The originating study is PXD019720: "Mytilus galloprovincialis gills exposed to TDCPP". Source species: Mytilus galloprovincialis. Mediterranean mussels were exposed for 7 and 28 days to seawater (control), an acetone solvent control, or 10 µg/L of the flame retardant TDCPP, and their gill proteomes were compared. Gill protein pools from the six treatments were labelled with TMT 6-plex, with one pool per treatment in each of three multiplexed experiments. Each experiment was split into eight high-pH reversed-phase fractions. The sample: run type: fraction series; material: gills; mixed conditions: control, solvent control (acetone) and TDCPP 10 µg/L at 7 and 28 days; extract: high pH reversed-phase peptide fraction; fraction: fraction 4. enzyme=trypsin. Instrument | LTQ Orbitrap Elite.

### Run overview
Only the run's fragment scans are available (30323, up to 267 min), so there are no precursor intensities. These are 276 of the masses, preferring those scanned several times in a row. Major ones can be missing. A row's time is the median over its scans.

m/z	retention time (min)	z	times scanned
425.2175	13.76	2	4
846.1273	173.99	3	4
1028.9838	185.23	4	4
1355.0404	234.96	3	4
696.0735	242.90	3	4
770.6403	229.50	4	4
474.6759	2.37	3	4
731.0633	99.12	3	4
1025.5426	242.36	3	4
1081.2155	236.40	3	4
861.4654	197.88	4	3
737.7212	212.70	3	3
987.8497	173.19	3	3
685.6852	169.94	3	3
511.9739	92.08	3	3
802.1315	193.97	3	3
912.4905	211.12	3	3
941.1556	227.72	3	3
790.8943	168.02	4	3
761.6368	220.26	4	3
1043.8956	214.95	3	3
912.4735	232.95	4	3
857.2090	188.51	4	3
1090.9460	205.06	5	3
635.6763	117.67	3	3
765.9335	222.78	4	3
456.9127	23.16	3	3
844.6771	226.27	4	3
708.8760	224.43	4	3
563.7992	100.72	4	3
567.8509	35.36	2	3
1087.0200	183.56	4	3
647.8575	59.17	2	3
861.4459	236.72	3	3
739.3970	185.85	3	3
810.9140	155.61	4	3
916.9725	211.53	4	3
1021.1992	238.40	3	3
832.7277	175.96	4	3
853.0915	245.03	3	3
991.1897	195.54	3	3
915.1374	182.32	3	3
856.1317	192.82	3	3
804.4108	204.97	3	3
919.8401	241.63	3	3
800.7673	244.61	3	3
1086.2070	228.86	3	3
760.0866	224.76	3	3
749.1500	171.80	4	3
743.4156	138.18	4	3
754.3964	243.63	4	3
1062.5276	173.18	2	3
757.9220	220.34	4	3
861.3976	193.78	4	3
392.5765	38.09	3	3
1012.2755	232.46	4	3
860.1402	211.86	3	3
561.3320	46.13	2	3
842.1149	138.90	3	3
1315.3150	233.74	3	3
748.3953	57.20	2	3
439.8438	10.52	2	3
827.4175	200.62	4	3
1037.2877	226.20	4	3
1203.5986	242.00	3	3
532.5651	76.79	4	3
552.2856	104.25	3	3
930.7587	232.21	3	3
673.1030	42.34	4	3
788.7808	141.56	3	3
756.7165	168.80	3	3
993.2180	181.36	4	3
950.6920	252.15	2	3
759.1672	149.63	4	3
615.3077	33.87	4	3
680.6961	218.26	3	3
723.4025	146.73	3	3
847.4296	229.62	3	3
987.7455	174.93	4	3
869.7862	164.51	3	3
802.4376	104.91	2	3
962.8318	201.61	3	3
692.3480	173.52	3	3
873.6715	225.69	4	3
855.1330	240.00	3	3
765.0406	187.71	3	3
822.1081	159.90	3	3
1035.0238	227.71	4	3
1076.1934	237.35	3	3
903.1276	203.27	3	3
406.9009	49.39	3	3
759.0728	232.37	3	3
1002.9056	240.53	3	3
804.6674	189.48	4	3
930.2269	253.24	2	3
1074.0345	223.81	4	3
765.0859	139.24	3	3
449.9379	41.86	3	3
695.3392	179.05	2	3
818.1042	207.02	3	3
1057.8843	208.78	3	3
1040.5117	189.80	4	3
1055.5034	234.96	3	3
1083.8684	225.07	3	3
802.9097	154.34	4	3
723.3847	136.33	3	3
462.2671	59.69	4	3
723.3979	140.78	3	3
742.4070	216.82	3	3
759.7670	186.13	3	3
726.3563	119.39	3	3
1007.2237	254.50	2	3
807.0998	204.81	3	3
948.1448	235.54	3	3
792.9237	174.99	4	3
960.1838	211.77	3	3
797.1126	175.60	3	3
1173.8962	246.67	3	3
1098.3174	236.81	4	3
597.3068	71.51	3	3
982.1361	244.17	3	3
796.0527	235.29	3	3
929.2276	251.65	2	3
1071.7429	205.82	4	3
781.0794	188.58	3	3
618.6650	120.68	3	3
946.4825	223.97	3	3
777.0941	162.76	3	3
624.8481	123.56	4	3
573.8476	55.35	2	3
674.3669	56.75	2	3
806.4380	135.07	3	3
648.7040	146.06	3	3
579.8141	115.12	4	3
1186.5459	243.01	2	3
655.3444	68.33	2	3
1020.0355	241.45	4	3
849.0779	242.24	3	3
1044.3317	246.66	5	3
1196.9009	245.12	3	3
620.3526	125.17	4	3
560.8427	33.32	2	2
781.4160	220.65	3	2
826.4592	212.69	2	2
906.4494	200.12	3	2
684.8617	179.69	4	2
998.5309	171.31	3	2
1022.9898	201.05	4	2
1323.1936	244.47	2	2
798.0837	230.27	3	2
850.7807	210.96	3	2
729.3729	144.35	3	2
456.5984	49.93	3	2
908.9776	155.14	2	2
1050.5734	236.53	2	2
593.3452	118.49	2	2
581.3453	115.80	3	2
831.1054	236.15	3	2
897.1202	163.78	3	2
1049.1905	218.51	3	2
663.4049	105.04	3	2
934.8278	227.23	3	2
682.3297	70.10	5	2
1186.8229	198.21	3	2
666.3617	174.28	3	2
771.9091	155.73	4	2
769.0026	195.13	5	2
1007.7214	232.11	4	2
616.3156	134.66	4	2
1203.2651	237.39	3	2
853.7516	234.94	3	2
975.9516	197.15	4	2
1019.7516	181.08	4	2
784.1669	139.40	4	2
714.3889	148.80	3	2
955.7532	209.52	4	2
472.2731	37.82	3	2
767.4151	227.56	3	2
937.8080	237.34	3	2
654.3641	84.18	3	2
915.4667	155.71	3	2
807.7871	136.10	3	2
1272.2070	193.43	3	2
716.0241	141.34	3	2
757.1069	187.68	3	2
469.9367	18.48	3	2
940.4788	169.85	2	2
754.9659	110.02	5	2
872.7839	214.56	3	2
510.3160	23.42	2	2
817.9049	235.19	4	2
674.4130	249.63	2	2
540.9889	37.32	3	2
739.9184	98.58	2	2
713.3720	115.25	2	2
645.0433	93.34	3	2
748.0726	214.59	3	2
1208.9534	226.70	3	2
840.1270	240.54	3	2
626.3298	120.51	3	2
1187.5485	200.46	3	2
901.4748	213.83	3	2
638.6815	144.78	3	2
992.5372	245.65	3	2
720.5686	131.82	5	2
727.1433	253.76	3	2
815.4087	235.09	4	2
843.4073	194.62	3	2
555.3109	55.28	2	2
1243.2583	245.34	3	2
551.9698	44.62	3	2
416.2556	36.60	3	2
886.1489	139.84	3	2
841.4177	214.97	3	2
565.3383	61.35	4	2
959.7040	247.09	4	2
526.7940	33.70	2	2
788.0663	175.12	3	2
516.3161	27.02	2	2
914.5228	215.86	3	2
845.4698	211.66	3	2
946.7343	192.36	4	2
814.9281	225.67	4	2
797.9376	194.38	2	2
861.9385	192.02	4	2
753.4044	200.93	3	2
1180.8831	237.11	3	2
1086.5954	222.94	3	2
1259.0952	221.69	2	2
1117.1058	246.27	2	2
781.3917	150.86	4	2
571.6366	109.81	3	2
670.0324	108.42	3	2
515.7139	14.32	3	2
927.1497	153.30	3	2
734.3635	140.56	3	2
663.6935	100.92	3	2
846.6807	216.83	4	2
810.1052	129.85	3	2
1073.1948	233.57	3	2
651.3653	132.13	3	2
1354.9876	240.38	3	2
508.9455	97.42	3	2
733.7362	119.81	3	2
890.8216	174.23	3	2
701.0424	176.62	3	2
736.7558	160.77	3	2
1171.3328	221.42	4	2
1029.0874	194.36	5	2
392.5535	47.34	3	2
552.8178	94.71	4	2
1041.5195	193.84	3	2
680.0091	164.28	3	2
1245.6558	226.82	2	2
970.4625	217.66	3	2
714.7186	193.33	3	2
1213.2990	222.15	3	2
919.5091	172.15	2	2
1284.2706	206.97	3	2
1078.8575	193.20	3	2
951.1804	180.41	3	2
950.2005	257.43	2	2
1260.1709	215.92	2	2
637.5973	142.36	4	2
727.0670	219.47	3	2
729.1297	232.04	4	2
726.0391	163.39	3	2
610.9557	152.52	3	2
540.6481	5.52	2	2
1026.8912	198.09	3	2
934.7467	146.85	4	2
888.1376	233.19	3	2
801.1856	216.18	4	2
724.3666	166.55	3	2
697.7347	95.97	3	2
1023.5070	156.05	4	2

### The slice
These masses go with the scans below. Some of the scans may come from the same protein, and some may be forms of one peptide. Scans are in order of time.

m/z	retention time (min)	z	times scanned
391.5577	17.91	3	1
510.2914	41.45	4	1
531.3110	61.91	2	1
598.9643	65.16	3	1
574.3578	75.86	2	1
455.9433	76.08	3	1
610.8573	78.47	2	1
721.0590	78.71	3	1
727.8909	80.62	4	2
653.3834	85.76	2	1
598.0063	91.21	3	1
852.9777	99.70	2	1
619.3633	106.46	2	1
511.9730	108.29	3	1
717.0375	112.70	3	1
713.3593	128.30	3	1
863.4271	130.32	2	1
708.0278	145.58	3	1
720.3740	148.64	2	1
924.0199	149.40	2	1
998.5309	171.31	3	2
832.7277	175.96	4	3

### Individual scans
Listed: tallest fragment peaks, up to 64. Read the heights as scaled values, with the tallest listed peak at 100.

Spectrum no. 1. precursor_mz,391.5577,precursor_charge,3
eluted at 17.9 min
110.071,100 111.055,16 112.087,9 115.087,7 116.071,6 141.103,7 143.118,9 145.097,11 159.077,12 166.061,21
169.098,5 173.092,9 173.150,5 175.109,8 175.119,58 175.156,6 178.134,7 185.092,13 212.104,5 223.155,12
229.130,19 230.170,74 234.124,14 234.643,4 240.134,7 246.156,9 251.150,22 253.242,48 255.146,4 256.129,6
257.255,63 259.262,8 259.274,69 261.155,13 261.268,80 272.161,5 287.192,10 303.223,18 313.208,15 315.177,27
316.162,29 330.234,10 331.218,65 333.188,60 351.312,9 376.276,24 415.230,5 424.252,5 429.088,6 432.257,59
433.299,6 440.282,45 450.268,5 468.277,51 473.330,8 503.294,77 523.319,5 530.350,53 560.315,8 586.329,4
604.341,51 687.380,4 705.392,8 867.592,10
Suggested sequence: (tmt)-THTTAVSAR
Certainty: near certain
Source protein: phenylalanine--tRNA ligase (MGAL_10B027960, A0A8B6EBF2)
Annotation: {"110.071": "Imm-H", "112.087": "Imm-R-NH3", "145.097": "int(TA-CO)", "159.077": "int(SA)", "173.092": "int(TA)", "175.119": "y1+", "229.130": "y2-NH3+", "230.170": "whole tag", "234.643": "b2++", "246.156": "y2+", "272.161": "int(TAV)", "303.223": "a1+", "315.177": "y3-H2O+", "316.162": "y3-NH3+", "331.218": "b1+", "333.188": "y3+", "415.230": "y4-NH3+", "432.257": "y4+", "440.282": "a2+", "450.268": "b2-H2O+", "468.277": "b2+", "503.294": "y5+", "586.329": "y6-H2O+", "604.341": "y6+", "687.380": "y7-H2O+", "705.392": "y7+"}

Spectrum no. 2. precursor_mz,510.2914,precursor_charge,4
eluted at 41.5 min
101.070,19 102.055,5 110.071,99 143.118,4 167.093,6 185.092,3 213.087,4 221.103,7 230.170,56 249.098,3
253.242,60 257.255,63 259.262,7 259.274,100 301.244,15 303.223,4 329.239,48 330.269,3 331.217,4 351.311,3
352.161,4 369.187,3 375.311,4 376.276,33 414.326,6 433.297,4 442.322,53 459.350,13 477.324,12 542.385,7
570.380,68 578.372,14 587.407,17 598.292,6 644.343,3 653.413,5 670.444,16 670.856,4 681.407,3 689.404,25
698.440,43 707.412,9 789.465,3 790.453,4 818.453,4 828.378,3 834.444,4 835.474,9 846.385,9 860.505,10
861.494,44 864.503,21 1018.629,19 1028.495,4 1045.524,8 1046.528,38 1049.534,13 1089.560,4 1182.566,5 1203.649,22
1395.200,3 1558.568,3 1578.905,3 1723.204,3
Suggested sequence: (tmt)-VIQQHPDRQETTK(tmt)
Certainty: near certain
Source protein: THO complex subunit 7 (MGAL_10B079470, A0A8B6G9T6)
Annotation: {"101.070": "Imm-Q", "102.055": "Imm-E", "110.071": "Imm-H", "185.092": "int(PD-CO)", "213.087": "int(PD)", "230.170": "whole tag", "301.244": "a1+", "329.239": "b1+", "369.187": "int(PDR)", "376.276": "y1+", "414.326": "a2+", "442.322": "b2+", "477.324": "y2+", "542.385": "a3+", "570.380": "b3+", "578.372": "y3+", "670.444": "a4+", "670.856": "y9++", "681.407": "b4-NH3+", "689.404": "y4-H2O+", "698.440": "b4+", "707.412": "y4+", "818.453": "y5-NH3+", "835.474": "y5+", "1203.649": "y8+"}

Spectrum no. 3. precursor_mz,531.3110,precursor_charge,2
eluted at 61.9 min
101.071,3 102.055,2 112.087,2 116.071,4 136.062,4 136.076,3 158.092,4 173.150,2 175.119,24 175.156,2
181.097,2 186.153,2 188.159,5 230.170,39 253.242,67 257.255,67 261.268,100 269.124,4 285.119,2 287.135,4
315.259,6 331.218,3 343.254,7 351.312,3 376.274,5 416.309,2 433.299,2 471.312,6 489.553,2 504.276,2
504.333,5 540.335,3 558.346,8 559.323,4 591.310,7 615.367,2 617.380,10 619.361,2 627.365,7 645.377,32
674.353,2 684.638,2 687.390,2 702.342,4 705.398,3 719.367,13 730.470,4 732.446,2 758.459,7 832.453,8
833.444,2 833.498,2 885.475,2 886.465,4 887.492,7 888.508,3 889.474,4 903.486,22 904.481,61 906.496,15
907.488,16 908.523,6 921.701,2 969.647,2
Suggested sequence: (tmt)-LQSSIER
Certainty: near certain
Source protein: Uncharacterized protein (MGAL_10B077567, A0A8B6HIV7)
Annotation: {"101.071": "Imm-Q", "102.055": "Imm-E", "112.087": "Imm-R-NH3", "158.092": "y1-NH3+", "175.119": "y1+", "230.170": "whole tag", "287.135": "y2-NH3+", "315.259": "a1+", "343.254": "b1+", "471.312": "b2+", "504.276": "y4+", "540.335": "b3-H2O+", "558.346": "b3+", "591.310": "y5+", "617.380": "a4+", "627.365": "b4-H2O+", "645.377": "b4+", "702.342": "y6-NH3+", "719.367": "y6+", "730.470": "a5+", "758.459": "b5+"}

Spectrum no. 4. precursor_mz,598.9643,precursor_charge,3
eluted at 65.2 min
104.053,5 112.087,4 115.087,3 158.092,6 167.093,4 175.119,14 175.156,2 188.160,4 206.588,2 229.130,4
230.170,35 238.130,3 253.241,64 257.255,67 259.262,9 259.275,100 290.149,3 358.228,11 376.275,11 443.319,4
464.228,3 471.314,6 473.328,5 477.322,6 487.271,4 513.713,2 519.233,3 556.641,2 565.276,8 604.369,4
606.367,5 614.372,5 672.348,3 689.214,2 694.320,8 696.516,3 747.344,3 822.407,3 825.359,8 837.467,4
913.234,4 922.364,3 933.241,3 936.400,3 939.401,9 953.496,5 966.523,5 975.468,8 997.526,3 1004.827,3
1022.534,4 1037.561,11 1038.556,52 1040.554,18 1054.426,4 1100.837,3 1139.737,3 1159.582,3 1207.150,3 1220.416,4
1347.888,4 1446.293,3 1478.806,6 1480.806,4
Suggested sequence: (tmt)-AGLNRDNMETMSAR
Certainty: near certain
Source protein: Uncharacterized protein (MGAL_10B077567, A0A8B6HIV7)
Annotation: {"104.053": "Imm-M", "112.087": "Imm-R-NH3", "158.092": "y1-NH3+", "175.119": "y1+", "229.130": "y2-NH3+", "230.170": "whole tag", "358.228": "b2+", "443.319": "a3+", "464.228": "y4+", "471.314": "b3+", "565.276": "y5+", "694.320": "y6+", "825.359": "y7+", "939.401": "y8+", "953.496": "b7-NH3+", "1054.426": "y9+"}

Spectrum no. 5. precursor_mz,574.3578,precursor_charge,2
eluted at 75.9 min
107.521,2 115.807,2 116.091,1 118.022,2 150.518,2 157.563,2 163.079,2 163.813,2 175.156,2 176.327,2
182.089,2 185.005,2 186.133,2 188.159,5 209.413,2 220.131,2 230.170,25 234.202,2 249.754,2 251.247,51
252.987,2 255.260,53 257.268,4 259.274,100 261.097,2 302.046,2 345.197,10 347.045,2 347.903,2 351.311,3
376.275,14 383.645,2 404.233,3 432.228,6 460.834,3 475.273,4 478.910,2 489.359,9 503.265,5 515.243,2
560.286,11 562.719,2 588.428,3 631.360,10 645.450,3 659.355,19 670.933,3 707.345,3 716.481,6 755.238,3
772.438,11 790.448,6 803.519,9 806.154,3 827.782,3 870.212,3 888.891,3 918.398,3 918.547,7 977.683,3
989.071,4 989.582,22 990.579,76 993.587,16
Suggested sequence: (tmt)-DSAGVLK(tmt)
Certainty: near certain
Source protein: NADH-ubiquinone oxidoreductase 75 kDa subunit, mitochondrial (MGAL_10B061494, A0A8B6H6W6)
Annotation: {"230.170": "whole tag", "345.197": "b1+", "376.275": "y1+", "404.233": "a2+", "432.228": "b2+", "475.273": "a3+", "489.359": "y2+", "503.265": "b3+", "560.286": "b4+", "588.428": "y3+", "631.360": "a5+", "645.450": "y4+", "659.355": "b5+", "716.481": "y5+", "772.438": "b6+", "803.519": "y6+"}

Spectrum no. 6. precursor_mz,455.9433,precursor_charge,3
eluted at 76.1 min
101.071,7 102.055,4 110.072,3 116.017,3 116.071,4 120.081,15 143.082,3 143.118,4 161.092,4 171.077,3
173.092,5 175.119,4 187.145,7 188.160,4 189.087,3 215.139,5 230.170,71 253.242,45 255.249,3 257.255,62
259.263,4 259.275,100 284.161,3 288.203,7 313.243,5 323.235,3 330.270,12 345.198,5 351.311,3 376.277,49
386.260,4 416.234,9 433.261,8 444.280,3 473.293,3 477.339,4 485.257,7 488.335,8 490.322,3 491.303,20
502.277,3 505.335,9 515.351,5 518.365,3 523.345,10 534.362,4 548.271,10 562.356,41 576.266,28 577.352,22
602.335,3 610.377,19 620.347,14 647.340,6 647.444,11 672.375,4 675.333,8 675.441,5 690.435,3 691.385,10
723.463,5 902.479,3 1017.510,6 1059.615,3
Suggested sequence: K(tmt)FGIAEDK(tmt)
Certainty: likely
Other possibilities: (tmt)-KFGIAEDK(tmt) (long shot)
Source protein: Elongation factor 2 (MGAL_10B026869, A0A8B6EYD8)
Annotation for the leading candidate: {"102.055": "Imm-E", "120.081": "Imm-F", "230.170": "whole tag", "330.270": "a1+", "376.277": "y1+", "473.293": "y2-H2O+", "477.339": "a2+", "491.303": "y2+", "505.335": "b2+", "534.362": "a3+", "562.356": "b3+", "602.335": "y3-H2O+", "620.347": "y3+", "647.444": "a4+", "675.441": "b4+", "691.385": "y4+"}

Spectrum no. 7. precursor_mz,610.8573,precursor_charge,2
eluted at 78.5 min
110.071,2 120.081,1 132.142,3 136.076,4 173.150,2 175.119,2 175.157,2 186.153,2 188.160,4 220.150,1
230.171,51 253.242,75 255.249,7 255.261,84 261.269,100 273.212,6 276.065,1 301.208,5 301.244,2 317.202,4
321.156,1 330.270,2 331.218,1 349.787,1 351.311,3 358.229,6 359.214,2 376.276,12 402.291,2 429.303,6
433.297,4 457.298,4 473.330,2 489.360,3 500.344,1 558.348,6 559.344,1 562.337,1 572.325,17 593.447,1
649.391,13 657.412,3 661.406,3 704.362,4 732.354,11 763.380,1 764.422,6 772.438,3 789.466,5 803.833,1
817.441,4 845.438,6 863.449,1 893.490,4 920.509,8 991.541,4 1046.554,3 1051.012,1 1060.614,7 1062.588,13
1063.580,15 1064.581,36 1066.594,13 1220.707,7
Suggested sequence: (tmt)-AGVDC(cam)IK(tmt)
Certainty: near certain
Source protein: NADH-ubiquinone oxidoreductase 75 kDa subunit, mitochondrial (MGAL_10B061494, A0A8B6H6W6)
Annotation: {"230.171": "whole tag", "273.212": "a1+", "301.208": "b1+", "358.229": "b2+", "376.276": "y1+", "429.303": "a3+", "457.298": "b3+", "489.360": "y2+", "572.325": "b4+", "649.391": "y3+", "704.362": "a5+", "732.354": "b5+", "764.422": "y4+", "817.441": "a6+", "845.438": "b6+", "920.509": "y6+", "1220.707": "prec+"}

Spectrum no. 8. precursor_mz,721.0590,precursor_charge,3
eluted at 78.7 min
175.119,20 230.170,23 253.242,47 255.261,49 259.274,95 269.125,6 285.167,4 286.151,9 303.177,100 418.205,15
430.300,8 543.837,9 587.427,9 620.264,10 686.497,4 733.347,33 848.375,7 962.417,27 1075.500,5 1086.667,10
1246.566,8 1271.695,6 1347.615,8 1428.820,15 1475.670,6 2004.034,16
Suggested sequence: (tmt)-K(tmt)VQTGNINDLSDDQR
Certainty: near certain
Source protein: phenylalanine--tRNA ligase (MGAL_10B027960, A0A8B6EBF2)
Annotation: {"175.119": "y1+", "230.170": "whole tag", "285.167": "y2-H2O+", "286.151": "y2-NH3+", "303.177": "y2+", "418.205": "y3+", "543.837": "b6++", "587.427": "b1+", "620.264": "y5+", "686.497": "b2+", "733.347": "y6+", "848.375": "y7+", "962.417": "y8+", "1075.500": "y9+", "1086.667": "b6+", "1246.566": "y11+", "1347.615": "y12+", "1428.820": "b9+", "1475.670": "y13+"}

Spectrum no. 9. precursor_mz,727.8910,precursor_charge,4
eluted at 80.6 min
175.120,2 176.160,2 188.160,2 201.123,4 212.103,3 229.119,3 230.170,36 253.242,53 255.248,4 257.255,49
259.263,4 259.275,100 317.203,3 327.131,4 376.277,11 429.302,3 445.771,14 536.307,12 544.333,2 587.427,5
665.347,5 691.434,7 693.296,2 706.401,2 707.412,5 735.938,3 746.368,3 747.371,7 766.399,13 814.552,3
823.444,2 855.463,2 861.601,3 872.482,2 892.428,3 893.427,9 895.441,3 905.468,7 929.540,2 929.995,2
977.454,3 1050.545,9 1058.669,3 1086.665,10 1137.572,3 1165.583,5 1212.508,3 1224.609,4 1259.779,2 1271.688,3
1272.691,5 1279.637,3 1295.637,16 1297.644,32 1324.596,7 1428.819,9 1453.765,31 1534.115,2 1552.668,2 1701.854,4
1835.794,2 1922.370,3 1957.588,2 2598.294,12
Relative to scan 8, the neutral mass is about 747.38 Da heavier. Recurring here: scan 8's b1+, b6+ and b9+. Shifted by that mass: that scan's y2+ to 1050.545 (y6+ here), y3+ to 1165.583 (y7+ here).
Suggested sequence: (tmt)-K(tmt)VQTGNINDLSDDQRTEC(cam)K(tmt)
Certainty: near certain
Source protein: phenylalanine--tRNA ligase (MGAL_10B027960, A0A8B6EBF2)
Annotation: {"230.170": "whole tag", "376.277": "y1+", "536.307": "y2+", "587.427": "b1+", "665.347": "y3+", "706.401": "b9-NH3++", "766.399": "y4+", "814.552": "b3+", "872.482": "b12++", "905.468": "y5-NH3+", "929.995": "b13++", "1050.545": "y6+", "1058.669": "a6+", "1086.665": "b6+", "1165.583": "y7+", "1428.819": "b9+"}

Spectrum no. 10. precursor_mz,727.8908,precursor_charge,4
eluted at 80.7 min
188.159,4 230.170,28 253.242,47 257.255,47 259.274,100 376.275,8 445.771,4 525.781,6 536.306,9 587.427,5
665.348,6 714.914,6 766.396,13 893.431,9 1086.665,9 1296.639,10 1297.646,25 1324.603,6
Same precursor as scan 9 and at about the same time. The peaks in common include scan 9's b1+, b6+, y1+, y2+, y3+ and y4+.
Suggested sequence: (tmt)-K(tmt)VQTGNINDLSDDQRTEC(cam)K(tmt)
Certainty: very likely
Source protein: phenylalanine--tRNA ligase (MGAL_10B027960, A0A8B6EBF2)
Annotation: {"230.170": "whole tag", "376.275": "y1+", "525.781": "y6++", "536.306": "y2+", "587.427": "b1+", "665.348": "y3+", "714.914": "b9++", "766.396": "y4+", "1086.665": "b6+"}

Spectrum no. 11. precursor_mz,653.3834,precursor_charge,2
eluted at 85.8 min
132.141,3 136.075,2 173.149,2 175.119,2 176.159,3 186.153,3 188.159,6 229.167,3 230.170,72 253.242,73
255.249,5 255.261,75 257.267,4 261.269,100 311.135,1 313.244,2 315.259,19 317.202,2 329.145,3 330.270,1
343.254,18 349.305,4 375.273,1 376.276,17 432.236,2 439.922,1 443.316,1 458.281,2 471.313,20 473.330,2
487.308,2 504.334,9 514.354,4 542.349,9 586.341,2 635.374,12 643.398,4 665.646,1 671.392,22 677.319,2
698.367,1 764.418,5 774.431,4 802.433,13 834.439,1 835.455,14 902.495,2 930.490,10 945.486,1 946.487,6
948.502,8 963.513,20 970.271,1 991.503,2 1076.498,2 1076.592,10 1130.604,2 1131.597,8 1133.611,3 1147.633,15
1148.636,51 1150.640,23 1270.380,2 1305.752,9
Suggested sequence: (tmt)-IQAEMQK(tmt)
Certainty: near certain
Source protein: Uncharacterized protein (MGAL_10B077567, A0A8B6HIV7)
Annotation: {"230.170": "whole tag", "311.135": "int(QAE-H2O)", "315.259": "a1+", "329.145": "int(QAE)", "343.254": "b1+", "376.276": "y1+", "443.316": "a2+", "471.313": "b2+", "487.308": "y2-NH3+", "504.334": "y2+", "514.354": "a3+", "542.349": "b3+", "635.374": "y3+", "643.398": "a4+", "671.392": "b4+", "764.418": "y4+", "802.433": "b5+", "835.455": "y5+", "902.495": "a6+", "930.490": "b6+", "946.487": "y6-NH3+", "963.513": "y6+", "1305.752": "prec+"}

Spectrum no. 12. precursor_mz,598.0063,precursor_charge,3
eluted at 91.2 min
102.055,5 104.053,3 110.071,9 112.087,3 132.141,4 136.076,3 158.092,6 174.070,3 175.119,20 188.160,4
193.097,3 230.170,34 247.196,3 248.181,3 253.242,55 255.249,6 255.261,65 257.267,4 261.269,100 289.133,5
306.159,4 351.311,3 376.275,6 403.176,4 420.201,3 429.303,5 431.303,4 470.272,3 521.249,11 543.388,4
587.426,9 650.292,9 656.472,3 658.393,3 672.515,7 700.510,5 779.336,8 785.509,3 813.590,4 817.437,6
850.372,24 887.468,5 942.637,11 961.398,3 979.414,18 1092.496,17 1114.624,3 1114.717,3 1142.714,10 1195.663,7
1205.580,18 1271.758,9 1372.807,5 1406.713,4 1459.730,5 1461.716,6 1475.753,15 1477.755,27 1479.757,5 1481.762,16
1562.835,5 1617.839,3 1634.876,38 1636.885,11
Suggested sequence: (tmt)-K(tmt)LLEAEETNMR
Certainty: near certain
Source protein: Uncharacterized protein (MGAL_10B077567, A0A8B6HIV7)
Annotation: {"102.055": "Imm-E", "104.053": "Imm-M", "112.087": "Imm-R-NH3", "158.092": "y1-NH3+", "175.119": "y1+", "230.170": "whole tag", "289.133": "y2-NH3+", "306.159": "y2+", "403.176": "y3-NH3+", "420.201": "y3+", "521.249": "y4+", "587.426": "b1+", "650.292": "y5+", "672.515": "a2+", "700.510": "b2+", "779.336": "y6+", "813.590": "b3+", "850.372": "y7+", "942.637": "b4+", "961.398": "y8-H2O+", "979.414": "y8+", "1092.496": "y9+", "1114.717": "a6+", "1142.714": "b6+", "1205.580": "y10+", "1271.758": "b7+", "1372.807": "b8+"}

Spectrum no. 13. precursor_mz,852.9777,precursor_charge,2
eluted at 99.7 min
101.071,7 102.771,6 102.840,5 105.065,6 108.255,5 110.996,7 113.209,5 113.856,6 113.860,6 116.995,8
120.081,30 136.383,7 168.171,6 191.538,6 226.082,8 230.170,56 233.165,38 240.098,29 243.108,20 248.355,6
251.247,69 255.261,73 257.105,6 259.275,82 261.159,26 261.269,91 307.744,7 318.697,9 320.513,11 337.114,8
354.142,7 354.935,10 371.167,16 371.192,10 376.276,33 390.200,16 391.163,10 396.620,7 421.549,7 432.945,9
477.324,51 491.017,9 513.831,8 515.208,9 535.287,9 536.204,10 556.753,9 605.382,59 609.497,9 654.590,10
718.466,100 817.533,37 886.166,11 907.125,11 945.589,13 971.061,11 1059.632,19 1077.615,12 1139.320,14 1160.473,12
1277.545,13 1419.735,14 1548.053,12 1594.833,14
Suggested sequence: unidentified

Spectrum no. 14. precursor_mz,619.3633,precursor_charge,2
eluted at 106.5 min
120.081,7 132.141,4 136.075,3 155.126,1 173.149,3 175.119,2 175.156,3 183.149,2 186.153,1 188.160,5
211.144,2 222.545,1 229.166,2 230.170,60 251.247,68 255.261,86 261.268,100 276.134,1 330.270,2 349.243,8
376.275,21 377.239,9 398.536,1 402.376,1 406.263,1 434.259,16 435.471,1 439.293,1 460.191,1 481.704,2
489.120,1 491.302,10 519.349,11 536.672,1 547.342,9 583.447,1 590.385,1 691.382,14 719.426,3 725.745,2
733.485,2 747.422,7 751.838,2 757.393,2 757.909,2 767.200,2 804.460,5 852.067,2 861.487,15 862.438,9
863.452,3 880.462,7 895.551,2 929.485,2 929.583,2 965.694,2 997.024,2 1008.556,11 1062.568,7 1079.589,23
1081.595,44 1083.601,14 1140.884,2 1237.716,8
Suggested sequence: (tmt)-FGIAEDK(tmt)
Certainty: very likely
Source protein: Elongation factor 2 (MGAL_10B026869, A0A8B6EYD8)
Annotation: {"120.081": "Imm-F", "230.170": "whole tag", "349.243": "a1+", "376.275": "y1+", "377.239": "b1+", "406.263": "a2+", "434.259": "b2+", "491.302": "y2+", "519.349": "a3+", "547.342": "b3+", "691.382": "y4+", "719.426": "a5+", "747.422": "b5+", "804.460": "y5+", "861.487": "y6+", "1237.716": "prec+"}

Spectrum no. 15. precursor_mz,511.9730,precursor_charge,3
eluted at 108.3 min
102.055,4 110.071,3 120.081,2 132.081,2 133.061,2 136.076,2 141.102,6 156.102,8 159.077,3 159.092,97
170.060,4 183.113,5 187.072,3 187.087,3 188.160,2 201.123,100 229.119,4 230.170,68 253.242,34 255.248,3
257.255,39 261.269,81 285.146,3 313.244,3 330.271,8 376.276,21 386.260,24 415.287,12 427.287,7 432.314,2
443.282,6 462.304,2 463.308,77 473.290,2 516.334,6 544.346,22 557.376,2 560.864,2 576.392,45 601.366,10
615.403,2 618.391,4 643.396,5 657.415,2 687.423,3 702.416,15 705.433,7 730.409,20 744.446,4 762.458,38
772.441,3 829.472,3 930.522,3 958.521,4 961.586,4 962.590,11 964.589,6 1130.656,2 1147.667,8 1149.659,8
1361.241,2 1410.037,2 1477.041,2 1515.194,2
Suggested sequence: DIWK(tmt)GEISK(tmt)
Certainty: near certain
Source protein: Uncharacterized protein (MGAL_10B077567, A0A8B6HIV7)
Annotation: {"102.055": "Imm-E", "159.077": "int(GE-CO)", "159.092": "Imm-W", "187.072": "int(GE)", "201.123": "a2+", "229.119": "b2+", "230.170": "whole tag", "376.276": "y1+", "415.287": "int(K(tmt)G)", "463.308": "y2+", "544.346": "int(WK(tmt))", "576.392": "y3+", "601.366": "int(WK(tmt)G)", "657.415": "int(K(tmt)GEI)", "687.423": "y4-H2O+", "705.433": "y4+", "730.409": "int(WK(tmt)GE)", "744.446": "y5-H2O+", "762.458": "y5+", "829.472": "b5+", "930.522": "a6+", "958.521": "b6+"}

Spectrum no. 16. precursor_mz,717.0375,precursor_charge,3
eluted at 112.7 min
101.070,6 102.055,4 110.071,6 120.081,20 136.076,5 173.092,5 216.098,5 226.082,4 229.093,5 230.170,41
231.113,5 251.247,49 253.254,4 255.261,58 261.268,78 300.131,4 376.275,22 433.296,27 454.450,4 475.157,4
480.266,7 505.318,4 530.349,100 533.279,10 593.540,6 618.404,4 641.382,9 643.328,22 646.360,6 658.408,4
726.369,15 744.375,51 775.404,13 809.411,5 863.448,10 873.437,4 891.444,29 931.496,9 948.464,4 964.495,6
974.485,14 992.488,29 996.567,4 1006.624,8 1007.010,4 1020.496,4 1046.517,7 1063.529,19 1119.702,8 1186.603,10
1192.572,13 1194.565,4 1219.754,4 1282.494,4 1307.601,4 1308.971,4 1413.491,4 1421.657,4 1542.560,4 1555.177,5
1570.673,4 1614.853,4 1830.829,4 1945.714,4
Suggested sequence: (tmt)-YSYTFTAENNAQPGK(tmt)
Certainty: near certain
Source protein: Uncharacterized protein (MGAL_10B077567, A0A8B6HIV7)
Annotation: {"101.070": "Imm-Q", "102.055": "Imm-E", "120.081": "Imm-F", "136.076": "Imm-Y", "173.092": "int(TA)", "229.093": "int(NN)", "230.170": "whole tag", "300.131": "int(NNA)", "376.275": "y1+", "433.296": "y2+", "480.266": "b2+", "530.349": "y3+", "641.382": "y4-NH3+", "643.328": "b3+", "658.408": "y4+", "726.369": "b4-H2O+", "744.375": "b4+", "863.448": "a5+", "873.437": "b5-H2O+", "891.444": "b5+", "964.495": "a6+", "974.485": "b6-H2O+", "992.488": "b6+", "1063.529": "b7+", "1192.572": "b8+"}
Likely interfering peptide: (tmt)-SSEIEVGVISADK(tmt)K(tmt), 3+, precursor 717.09. Ions: b3+ 533.279, b4+ 646.360, b5+ 775.404, b7+ 931.496, y5+ 1006.624

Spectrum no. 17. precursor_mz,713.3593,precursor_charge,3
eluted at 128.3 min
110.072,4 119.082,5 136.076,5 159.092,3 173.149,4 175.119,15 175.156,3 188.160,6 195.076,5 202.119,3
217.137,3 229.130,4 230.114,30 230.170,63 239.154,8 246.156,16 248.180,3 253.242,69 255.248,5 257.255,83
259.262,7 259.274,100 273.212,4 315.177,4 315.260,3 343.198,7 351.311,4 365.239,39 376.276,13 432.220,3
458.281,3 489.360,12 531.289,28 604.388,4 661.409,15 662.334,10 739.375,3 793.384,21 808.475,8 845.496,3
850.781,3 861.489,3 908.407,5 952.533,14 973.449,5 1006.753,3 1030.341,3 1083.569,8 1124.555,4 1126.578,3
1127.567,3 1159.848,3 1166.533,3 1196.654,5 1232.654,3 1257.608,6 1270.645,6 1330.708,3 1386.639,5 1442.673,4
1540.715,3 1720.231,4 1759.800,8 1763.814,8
Suggested sequence: (tmt)-YM(ox)ADK(tmt)FDFDVGEAR
Certainty: very likely
Source protein: Elongation factor 2 (MGAL_10B026869, A0A8B6EYD8)
Annotation: {"136.076": "Imm-Y", "175.119": "y1+", "229.130": "y2-NH3+", "230.170": "whole tag", "246.156": "y2+", "365.239": "a1+", "432.220": "y4+", "531.289": "y5+", "662.334": "b4-CH4SO+", "793.384": "y7+", "908.407": "y8+"}

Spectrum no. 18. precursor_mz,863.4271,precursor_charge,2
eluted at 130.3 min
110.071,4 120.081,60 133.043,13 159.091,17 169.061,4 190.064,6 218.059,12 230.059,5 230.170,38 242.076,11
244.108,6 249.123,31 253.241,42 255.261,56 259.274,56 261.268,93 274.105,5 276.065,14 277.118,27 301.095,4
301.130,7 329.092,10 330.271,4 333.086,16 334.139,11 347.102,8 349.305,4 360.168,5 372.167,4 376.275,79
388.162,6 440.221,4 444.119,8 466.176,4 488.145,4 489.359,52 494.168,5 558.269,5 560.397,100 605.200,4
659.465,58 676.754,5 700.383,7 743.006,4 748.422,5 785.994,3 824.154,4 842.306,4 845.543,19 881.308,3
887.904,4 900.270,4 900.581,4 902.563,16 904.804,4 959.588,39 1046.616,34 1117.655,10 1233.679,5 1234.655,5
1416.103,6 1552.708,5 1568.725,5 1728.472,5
Suggested sequence: FEGC(cam)DASGGWVAIK(tmt)
Certainty: near certain
Source protein: Uncharacterized protein (MGAL_10B077567, A0A8B6HIV7)
Annotation: {"120.081": "Imm-F", "133.043": "Imm-C(cam)", "159.091": "Imm-W", "190.064": "int(GC(cam)-CO)", "218.059": "int(GC(cam))", "230.170": "whole tag", "244.108": "int(GW)", "249.123": "a2+", "274.105": "int(DAS)", "276.065": "int(C(cam)D)", "277.118": "b2+", "301.130": "int(GGW)", "329.092": "int(EGC(cam)-H2O)", "333.086": "int(GC(cam)D)", "334.139": "b3+", "347.102": "int(EGC(cam))", "376.275": "y1+", "388.162": "int(SGGW)", "466.176": "a4+", "489.359": "y2+", "494.168": "b4+", "560.397": "y3+", "659.465": "y4+", "845.543": "y5+", "881.308": "b9+", "902.563": "y6+", "959.588": "y7+", "1046.616": "y8+", "1117.655": "y9+"}

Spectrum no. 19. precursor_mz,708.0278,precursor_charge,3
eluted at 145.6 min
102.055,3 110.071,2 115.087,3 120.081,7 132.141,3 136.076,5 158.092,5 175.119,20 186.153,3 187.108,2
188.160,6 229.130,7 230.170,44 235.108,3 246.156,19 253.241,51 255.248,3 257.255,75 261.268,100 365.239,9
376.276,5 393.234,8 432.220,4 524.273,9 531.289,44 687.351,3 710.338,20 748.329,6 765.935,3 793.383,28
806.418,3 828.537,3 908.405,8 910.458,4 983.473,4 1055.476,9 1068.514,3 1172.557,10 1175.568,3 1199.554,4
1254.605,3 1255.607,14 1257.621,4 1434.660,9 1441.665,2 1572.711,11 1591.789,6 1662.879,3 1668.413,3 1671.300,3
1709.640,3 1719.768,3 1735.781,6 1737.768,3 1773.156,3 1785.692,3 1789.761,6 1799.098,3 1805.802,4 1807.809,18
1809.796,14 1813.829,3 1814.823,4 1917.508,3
Against scan 17, this peptide measures about 15.99 Da lighter. Shared peaks include scan 17's y1+, y2+, y4+, y5+, y7+ and y8+.
Suggested sequence: (tmt)-YMADK(tmt)FDFDVGEAR
Certainty: near certain
Source protein: Elongation factor 2 (MGAL_10B026869, A0A8B6EYD8)
Annotation: {"102.055": "Imm-E", "120.081": "Imm-F", "136.076": "Imm-Y", "158.092": "y1-NH3+", "175.119": "y1+", "229.130": "y2-NH3+", "230.170": "whole tag", "246.156": "y2+", "365.239": "a1+", "393.234": "b1+", "432.220": "y4+", "524.273": "b2+", "531.289": "y5+", "710.338": "b4+", "793.383": "y7+", "908.405": "y8+", "1055.476": "y9+", "1591.789": "b9+"}

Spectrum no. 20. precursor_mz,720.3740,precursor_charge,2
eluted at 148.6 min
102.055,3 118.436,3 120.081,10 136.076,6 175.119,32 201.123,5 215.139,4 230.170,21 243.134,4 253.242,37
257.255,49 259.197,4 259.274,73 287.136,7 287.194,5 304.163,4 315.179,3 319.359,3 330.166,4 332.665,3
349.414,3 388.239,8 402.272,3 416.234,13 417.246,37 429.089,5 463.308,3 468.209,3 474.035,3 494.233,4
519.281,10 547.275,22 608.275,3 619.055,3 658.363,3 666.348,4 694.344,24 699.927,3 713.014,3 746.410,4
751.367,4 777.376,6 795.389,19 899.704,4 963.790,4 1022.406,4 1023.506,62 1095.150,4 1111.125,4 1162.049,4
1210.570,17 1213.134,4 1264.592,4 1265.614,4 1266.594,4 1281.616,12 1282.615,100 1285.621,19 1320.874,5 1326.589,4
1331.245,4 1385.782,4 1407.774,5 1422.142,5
Suggested sequence: (tmt)-GEMFTLDIER
Certainty: near certain
Source protein: phenylalanine--tRNA ligase (MGAL_10B027960, A0A8B6EBF2)
Annotation: {"102.055": "Imm-E", "120.081": "Imm-F", "175.119": "y1+", "230.170": "whole tag", "259.197": "a1+", "287.136": "y2-NH3+", "287.194": "b1+", "304.163": "y2+", "330.166": "int(TLD)", "388.239": "a2+", "416.234": "b2+", "417.246": "y3+", "519.281": "a3+", "547.275": "b3+", "666.348": "a4+", "694.344": "b4+", "746.410": "y6+", "777.376": "b5-H2O+", "795.389": "b5+", "1023.506": "b7+", "1265.614": "b9+"}

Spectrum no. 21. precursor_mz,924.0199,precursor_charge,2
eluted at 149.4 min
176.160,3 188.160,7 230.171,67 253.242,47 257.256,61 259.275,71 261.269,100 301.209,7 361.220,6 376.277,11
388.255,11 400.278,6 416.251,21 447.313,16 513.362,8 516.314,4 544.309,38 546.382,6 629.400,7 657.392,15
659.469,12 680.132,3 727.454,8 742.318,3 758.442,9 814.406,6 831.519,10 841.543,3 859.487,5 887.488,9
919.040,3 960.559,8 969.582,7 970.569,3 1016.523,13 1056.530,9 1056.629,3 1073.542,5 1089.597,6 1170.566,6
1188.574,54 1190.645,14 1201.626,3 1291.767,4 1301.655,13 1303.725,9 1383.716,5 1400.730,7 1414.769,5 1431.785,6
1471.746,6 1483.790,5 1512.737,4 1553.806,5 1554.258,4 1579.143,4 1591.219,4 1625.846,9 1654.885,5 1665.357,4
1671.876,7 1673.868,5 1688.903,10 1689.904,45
Suggested sequence: (tmt)-WQLTEEGDIVAK(tmt)
Certainty: near certain
Source protein: phenylalanine--tRNA ligase (MGAL_10B027960, A0A8B6EBF2)
Annotation: {"230.171": "whole tag", "376.277": "y1+", "388.255": "a1+", "416.251": "b1+", "447.313": "y2+", "516.314": "a2+", "544.309": "b2+", "546.382": "y3+", "629.400": "a3+", "657.392": "b3+", "659.469": "y4+", "758.442": "b4+", "831.519": "y6+", "859.487": "a5+", "887.488": "b5+", "960.559": "y7+", "1016.523": "b6+", "1056.530": "b7-NH3+", "1073.542": "b7+", "1089.597": "y8+", "1170.566": "b8-H2O+", "1188.574": "b8+", "1190.645": "y9+", "1301.655": "b9+", "1303.725": "y10+", "1383.716": "b10-NH3+", "1400.730": "b10+", "1414.769": "y11-NH3+", "1431.785": "y11+", "1471.746": "b11+"}

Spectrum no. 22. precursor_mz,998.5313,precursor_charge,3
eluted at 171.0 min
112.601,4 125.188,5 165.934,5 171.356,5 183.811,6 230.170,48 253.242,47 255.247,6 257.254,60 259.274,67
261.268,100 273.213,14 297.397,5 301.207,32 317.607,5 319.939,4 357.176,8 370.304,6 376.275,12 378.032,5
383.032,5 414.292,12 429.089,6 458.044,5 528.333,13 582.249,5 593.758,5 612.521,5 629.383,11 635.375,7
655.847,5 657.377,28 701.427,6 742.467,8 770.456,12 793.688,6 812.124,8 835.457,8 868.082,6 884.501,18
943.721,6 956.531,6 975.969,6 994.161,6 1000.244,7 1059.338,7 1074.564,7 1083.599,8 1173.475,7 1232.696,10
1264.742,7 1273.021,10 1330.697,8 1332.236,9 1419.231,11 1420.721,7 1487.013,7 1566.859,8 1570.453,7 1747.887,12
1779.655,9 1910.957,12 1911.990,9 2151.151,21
Compared with scan 11, the neutral mass is about 1687.82 Da heavier. Recurring here: that scan's y1+, y3+ and y5+.
Suggested sequence: (tmt)-AINELNAQYATEVDRIQAEMQK(tmt)
Certainty: near certain
Source protein: Uncharacterized protein (MGAL_10B077567, A0A8B6HIV7)
Annotation: {"230.170": "whole tag", "273.213": "a1+", "301.207": "b1+", "357.176": "int(INE)", "376.275": "y1+", "414.292": "b2+", "528.333": "b3+", "629.383": "a4+", "635.375": "y3+", "657.377": "b4+", "742.467": "a5+", "770.456": "b5+", "835.457": "y5+", "884.501": "b6+", "1083.599": "b8+", "1232.696": "y8+", "1330.697": "y9-NH3+"}

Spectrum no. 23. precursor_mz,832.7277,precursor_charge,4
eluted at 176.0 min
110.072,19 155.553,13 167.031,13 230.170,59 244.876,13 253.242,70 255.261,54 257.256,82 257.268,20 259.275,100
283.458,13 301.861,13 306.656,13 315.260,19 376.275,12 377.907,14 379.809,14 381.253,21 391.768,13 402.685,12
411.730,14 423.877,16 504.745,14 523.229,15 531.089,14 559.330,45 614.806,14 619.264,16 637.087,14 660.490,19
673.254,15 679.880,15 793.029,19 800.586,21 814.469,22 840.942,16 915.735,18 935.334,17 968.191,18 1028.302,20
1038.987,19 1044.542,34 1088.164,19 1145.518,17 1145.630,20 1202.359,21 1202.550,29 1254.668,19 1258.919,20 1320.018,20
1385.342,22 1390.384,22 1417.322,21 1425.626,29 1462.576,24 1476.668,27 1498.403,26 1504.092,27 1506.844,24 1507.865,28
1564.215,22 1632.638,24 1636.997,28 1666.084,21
Suggested sequence: no peptide assigned

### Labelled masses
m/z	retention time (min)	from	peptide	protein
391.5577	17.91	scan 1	(tmt)-THTTAVSAR	phenylalanine--tRNA ligase (A0A8B6EBF2)
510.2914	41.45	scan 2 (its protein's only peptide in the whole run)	(tmt)-VIQQHPDRQETTK(tmt)	THO complex subunit 7 (A0A8B6G9T6) (rests on one peptide)
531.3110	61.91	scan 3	(tmt)-LQSSIER	Uncharacterized protein (A0A8B6HIV7)
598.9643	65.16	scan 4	(tmt)-AGLNRDNMETMSAR	Uncharacterized protein (A0A8B6HIV7)
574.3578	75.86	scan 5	(tmt)-DSAGVLK(tmt)	NADH-ubiquinone oxidoreductase 75 kDa subunit, mitochondrial (A0A8B6H6W6)
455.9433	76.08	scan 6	K(tmt)FGIAEDK(tmt) (site uncertain)	Elongation factor 2 (A0A8B6EYD8)
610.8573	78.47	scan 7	(tmt)-AGVDC(cam)IK(tmt)	NADH-ubiquinone oxidoreductase 75 kDa subunit, mitochondrial (A0A8B6H6W6)
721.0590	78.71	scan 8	(tmt)-K(tmt)VQTGNINDLSDDQR	phenylalanine--tRNA ligase (A0A8B6EBF2)
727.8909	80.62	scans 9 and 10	(tmt)-K(tmt)VQTGNINDLSDDQRTEC(cam)K(tmt)	phenylalanine--tRNA ligase (A0A8B6EBF2)
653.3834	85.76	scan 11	(tmt)-IQAEMQK(tmt)	Uncharacterized protein (A0A8B6HIV7)
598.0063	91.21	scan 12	(tmt)-K(tmt)LLEAEETNMR	Uncharacterized protein (A0A8B6HIV7)
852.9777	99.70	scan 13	unassigned	-
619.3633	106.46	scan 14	(tmt)-FGIAEDK(tmt)	Elongation factor 2 (A0A8B6EYD8)
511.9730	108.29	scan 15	DIWK(tmt)GEISK(tmt)	Uncharacterized protein (A0A8B6HIV7)
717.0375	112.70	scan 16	(tmt)-YSYTFTAENNAQPGK(tmt)	Uncharacterized protein (A0A8B6HIV7)
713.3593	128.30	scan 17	(tmt)-YM(ox)ADK(tmt)FDFDVGEAR	Elongation factor 2 (A0A8B6EYD8)
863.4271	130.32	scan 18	FEGC(cam)DASGGWVAIK(tmt)	Uncharacterized protein (A0A8B6HIV7)
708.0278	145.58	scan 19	(tmt)-YMADK(tmt)FDFDVGEAR	Elongation factor 2 (A0A8B6EYD8)
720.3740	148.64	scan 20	(tmt)-GEMFTLDIER	phenylalanine--tRNA ligase (A0A8B6EBF2)
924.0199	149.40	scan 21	(tmt)-WQLTEEGDIVAK(tmt)	phenylalanine--tRNA ligase (A0A8B6EBF2)
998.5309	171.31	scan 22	(tmt)-AINELNAQYATEVDRIQAEMQK(tmt)	Uncharacterized protein (A0A8B6HIV7)
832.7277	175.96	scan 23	unassigned	-

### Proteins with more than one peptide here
- Scans 1, 8, 9, 10, 20 and 21: 5 peptides of phenylalanine--tRNA ligase (MGAL_10B027960, A0A8B6EBF2). These scans cover residues 58-69, 136-154, 172-181 and 322-330 of its 496 residues.
- Scans 3, 4, 11, 12, 15, 16, 18 and 22: 8 peptides of Uncharacterized protein (MGAL_10B077567, A0A8B6HIV7). These scans cover residues 282-312, 323-336, 388-394, 425-435, 489-502 and 526-540 of its 590 residues.
- Scans 5 and 7: 2 peptides of NADH-ubiquinone oxidoreductase 75 kDa subunit, mitochondrial (MGAL_10B061494, A0A8B6H6W6). These scans cover residues 403-409 and 626-632 of its 816 residues.
- Scans 6, 14, 17 and 19: 3 peptides of Elongation factor 2 (MGAL_10B026869, A0A8B6EYD8). These scans cover residues 237-244 and 618-631 of its 842 residues.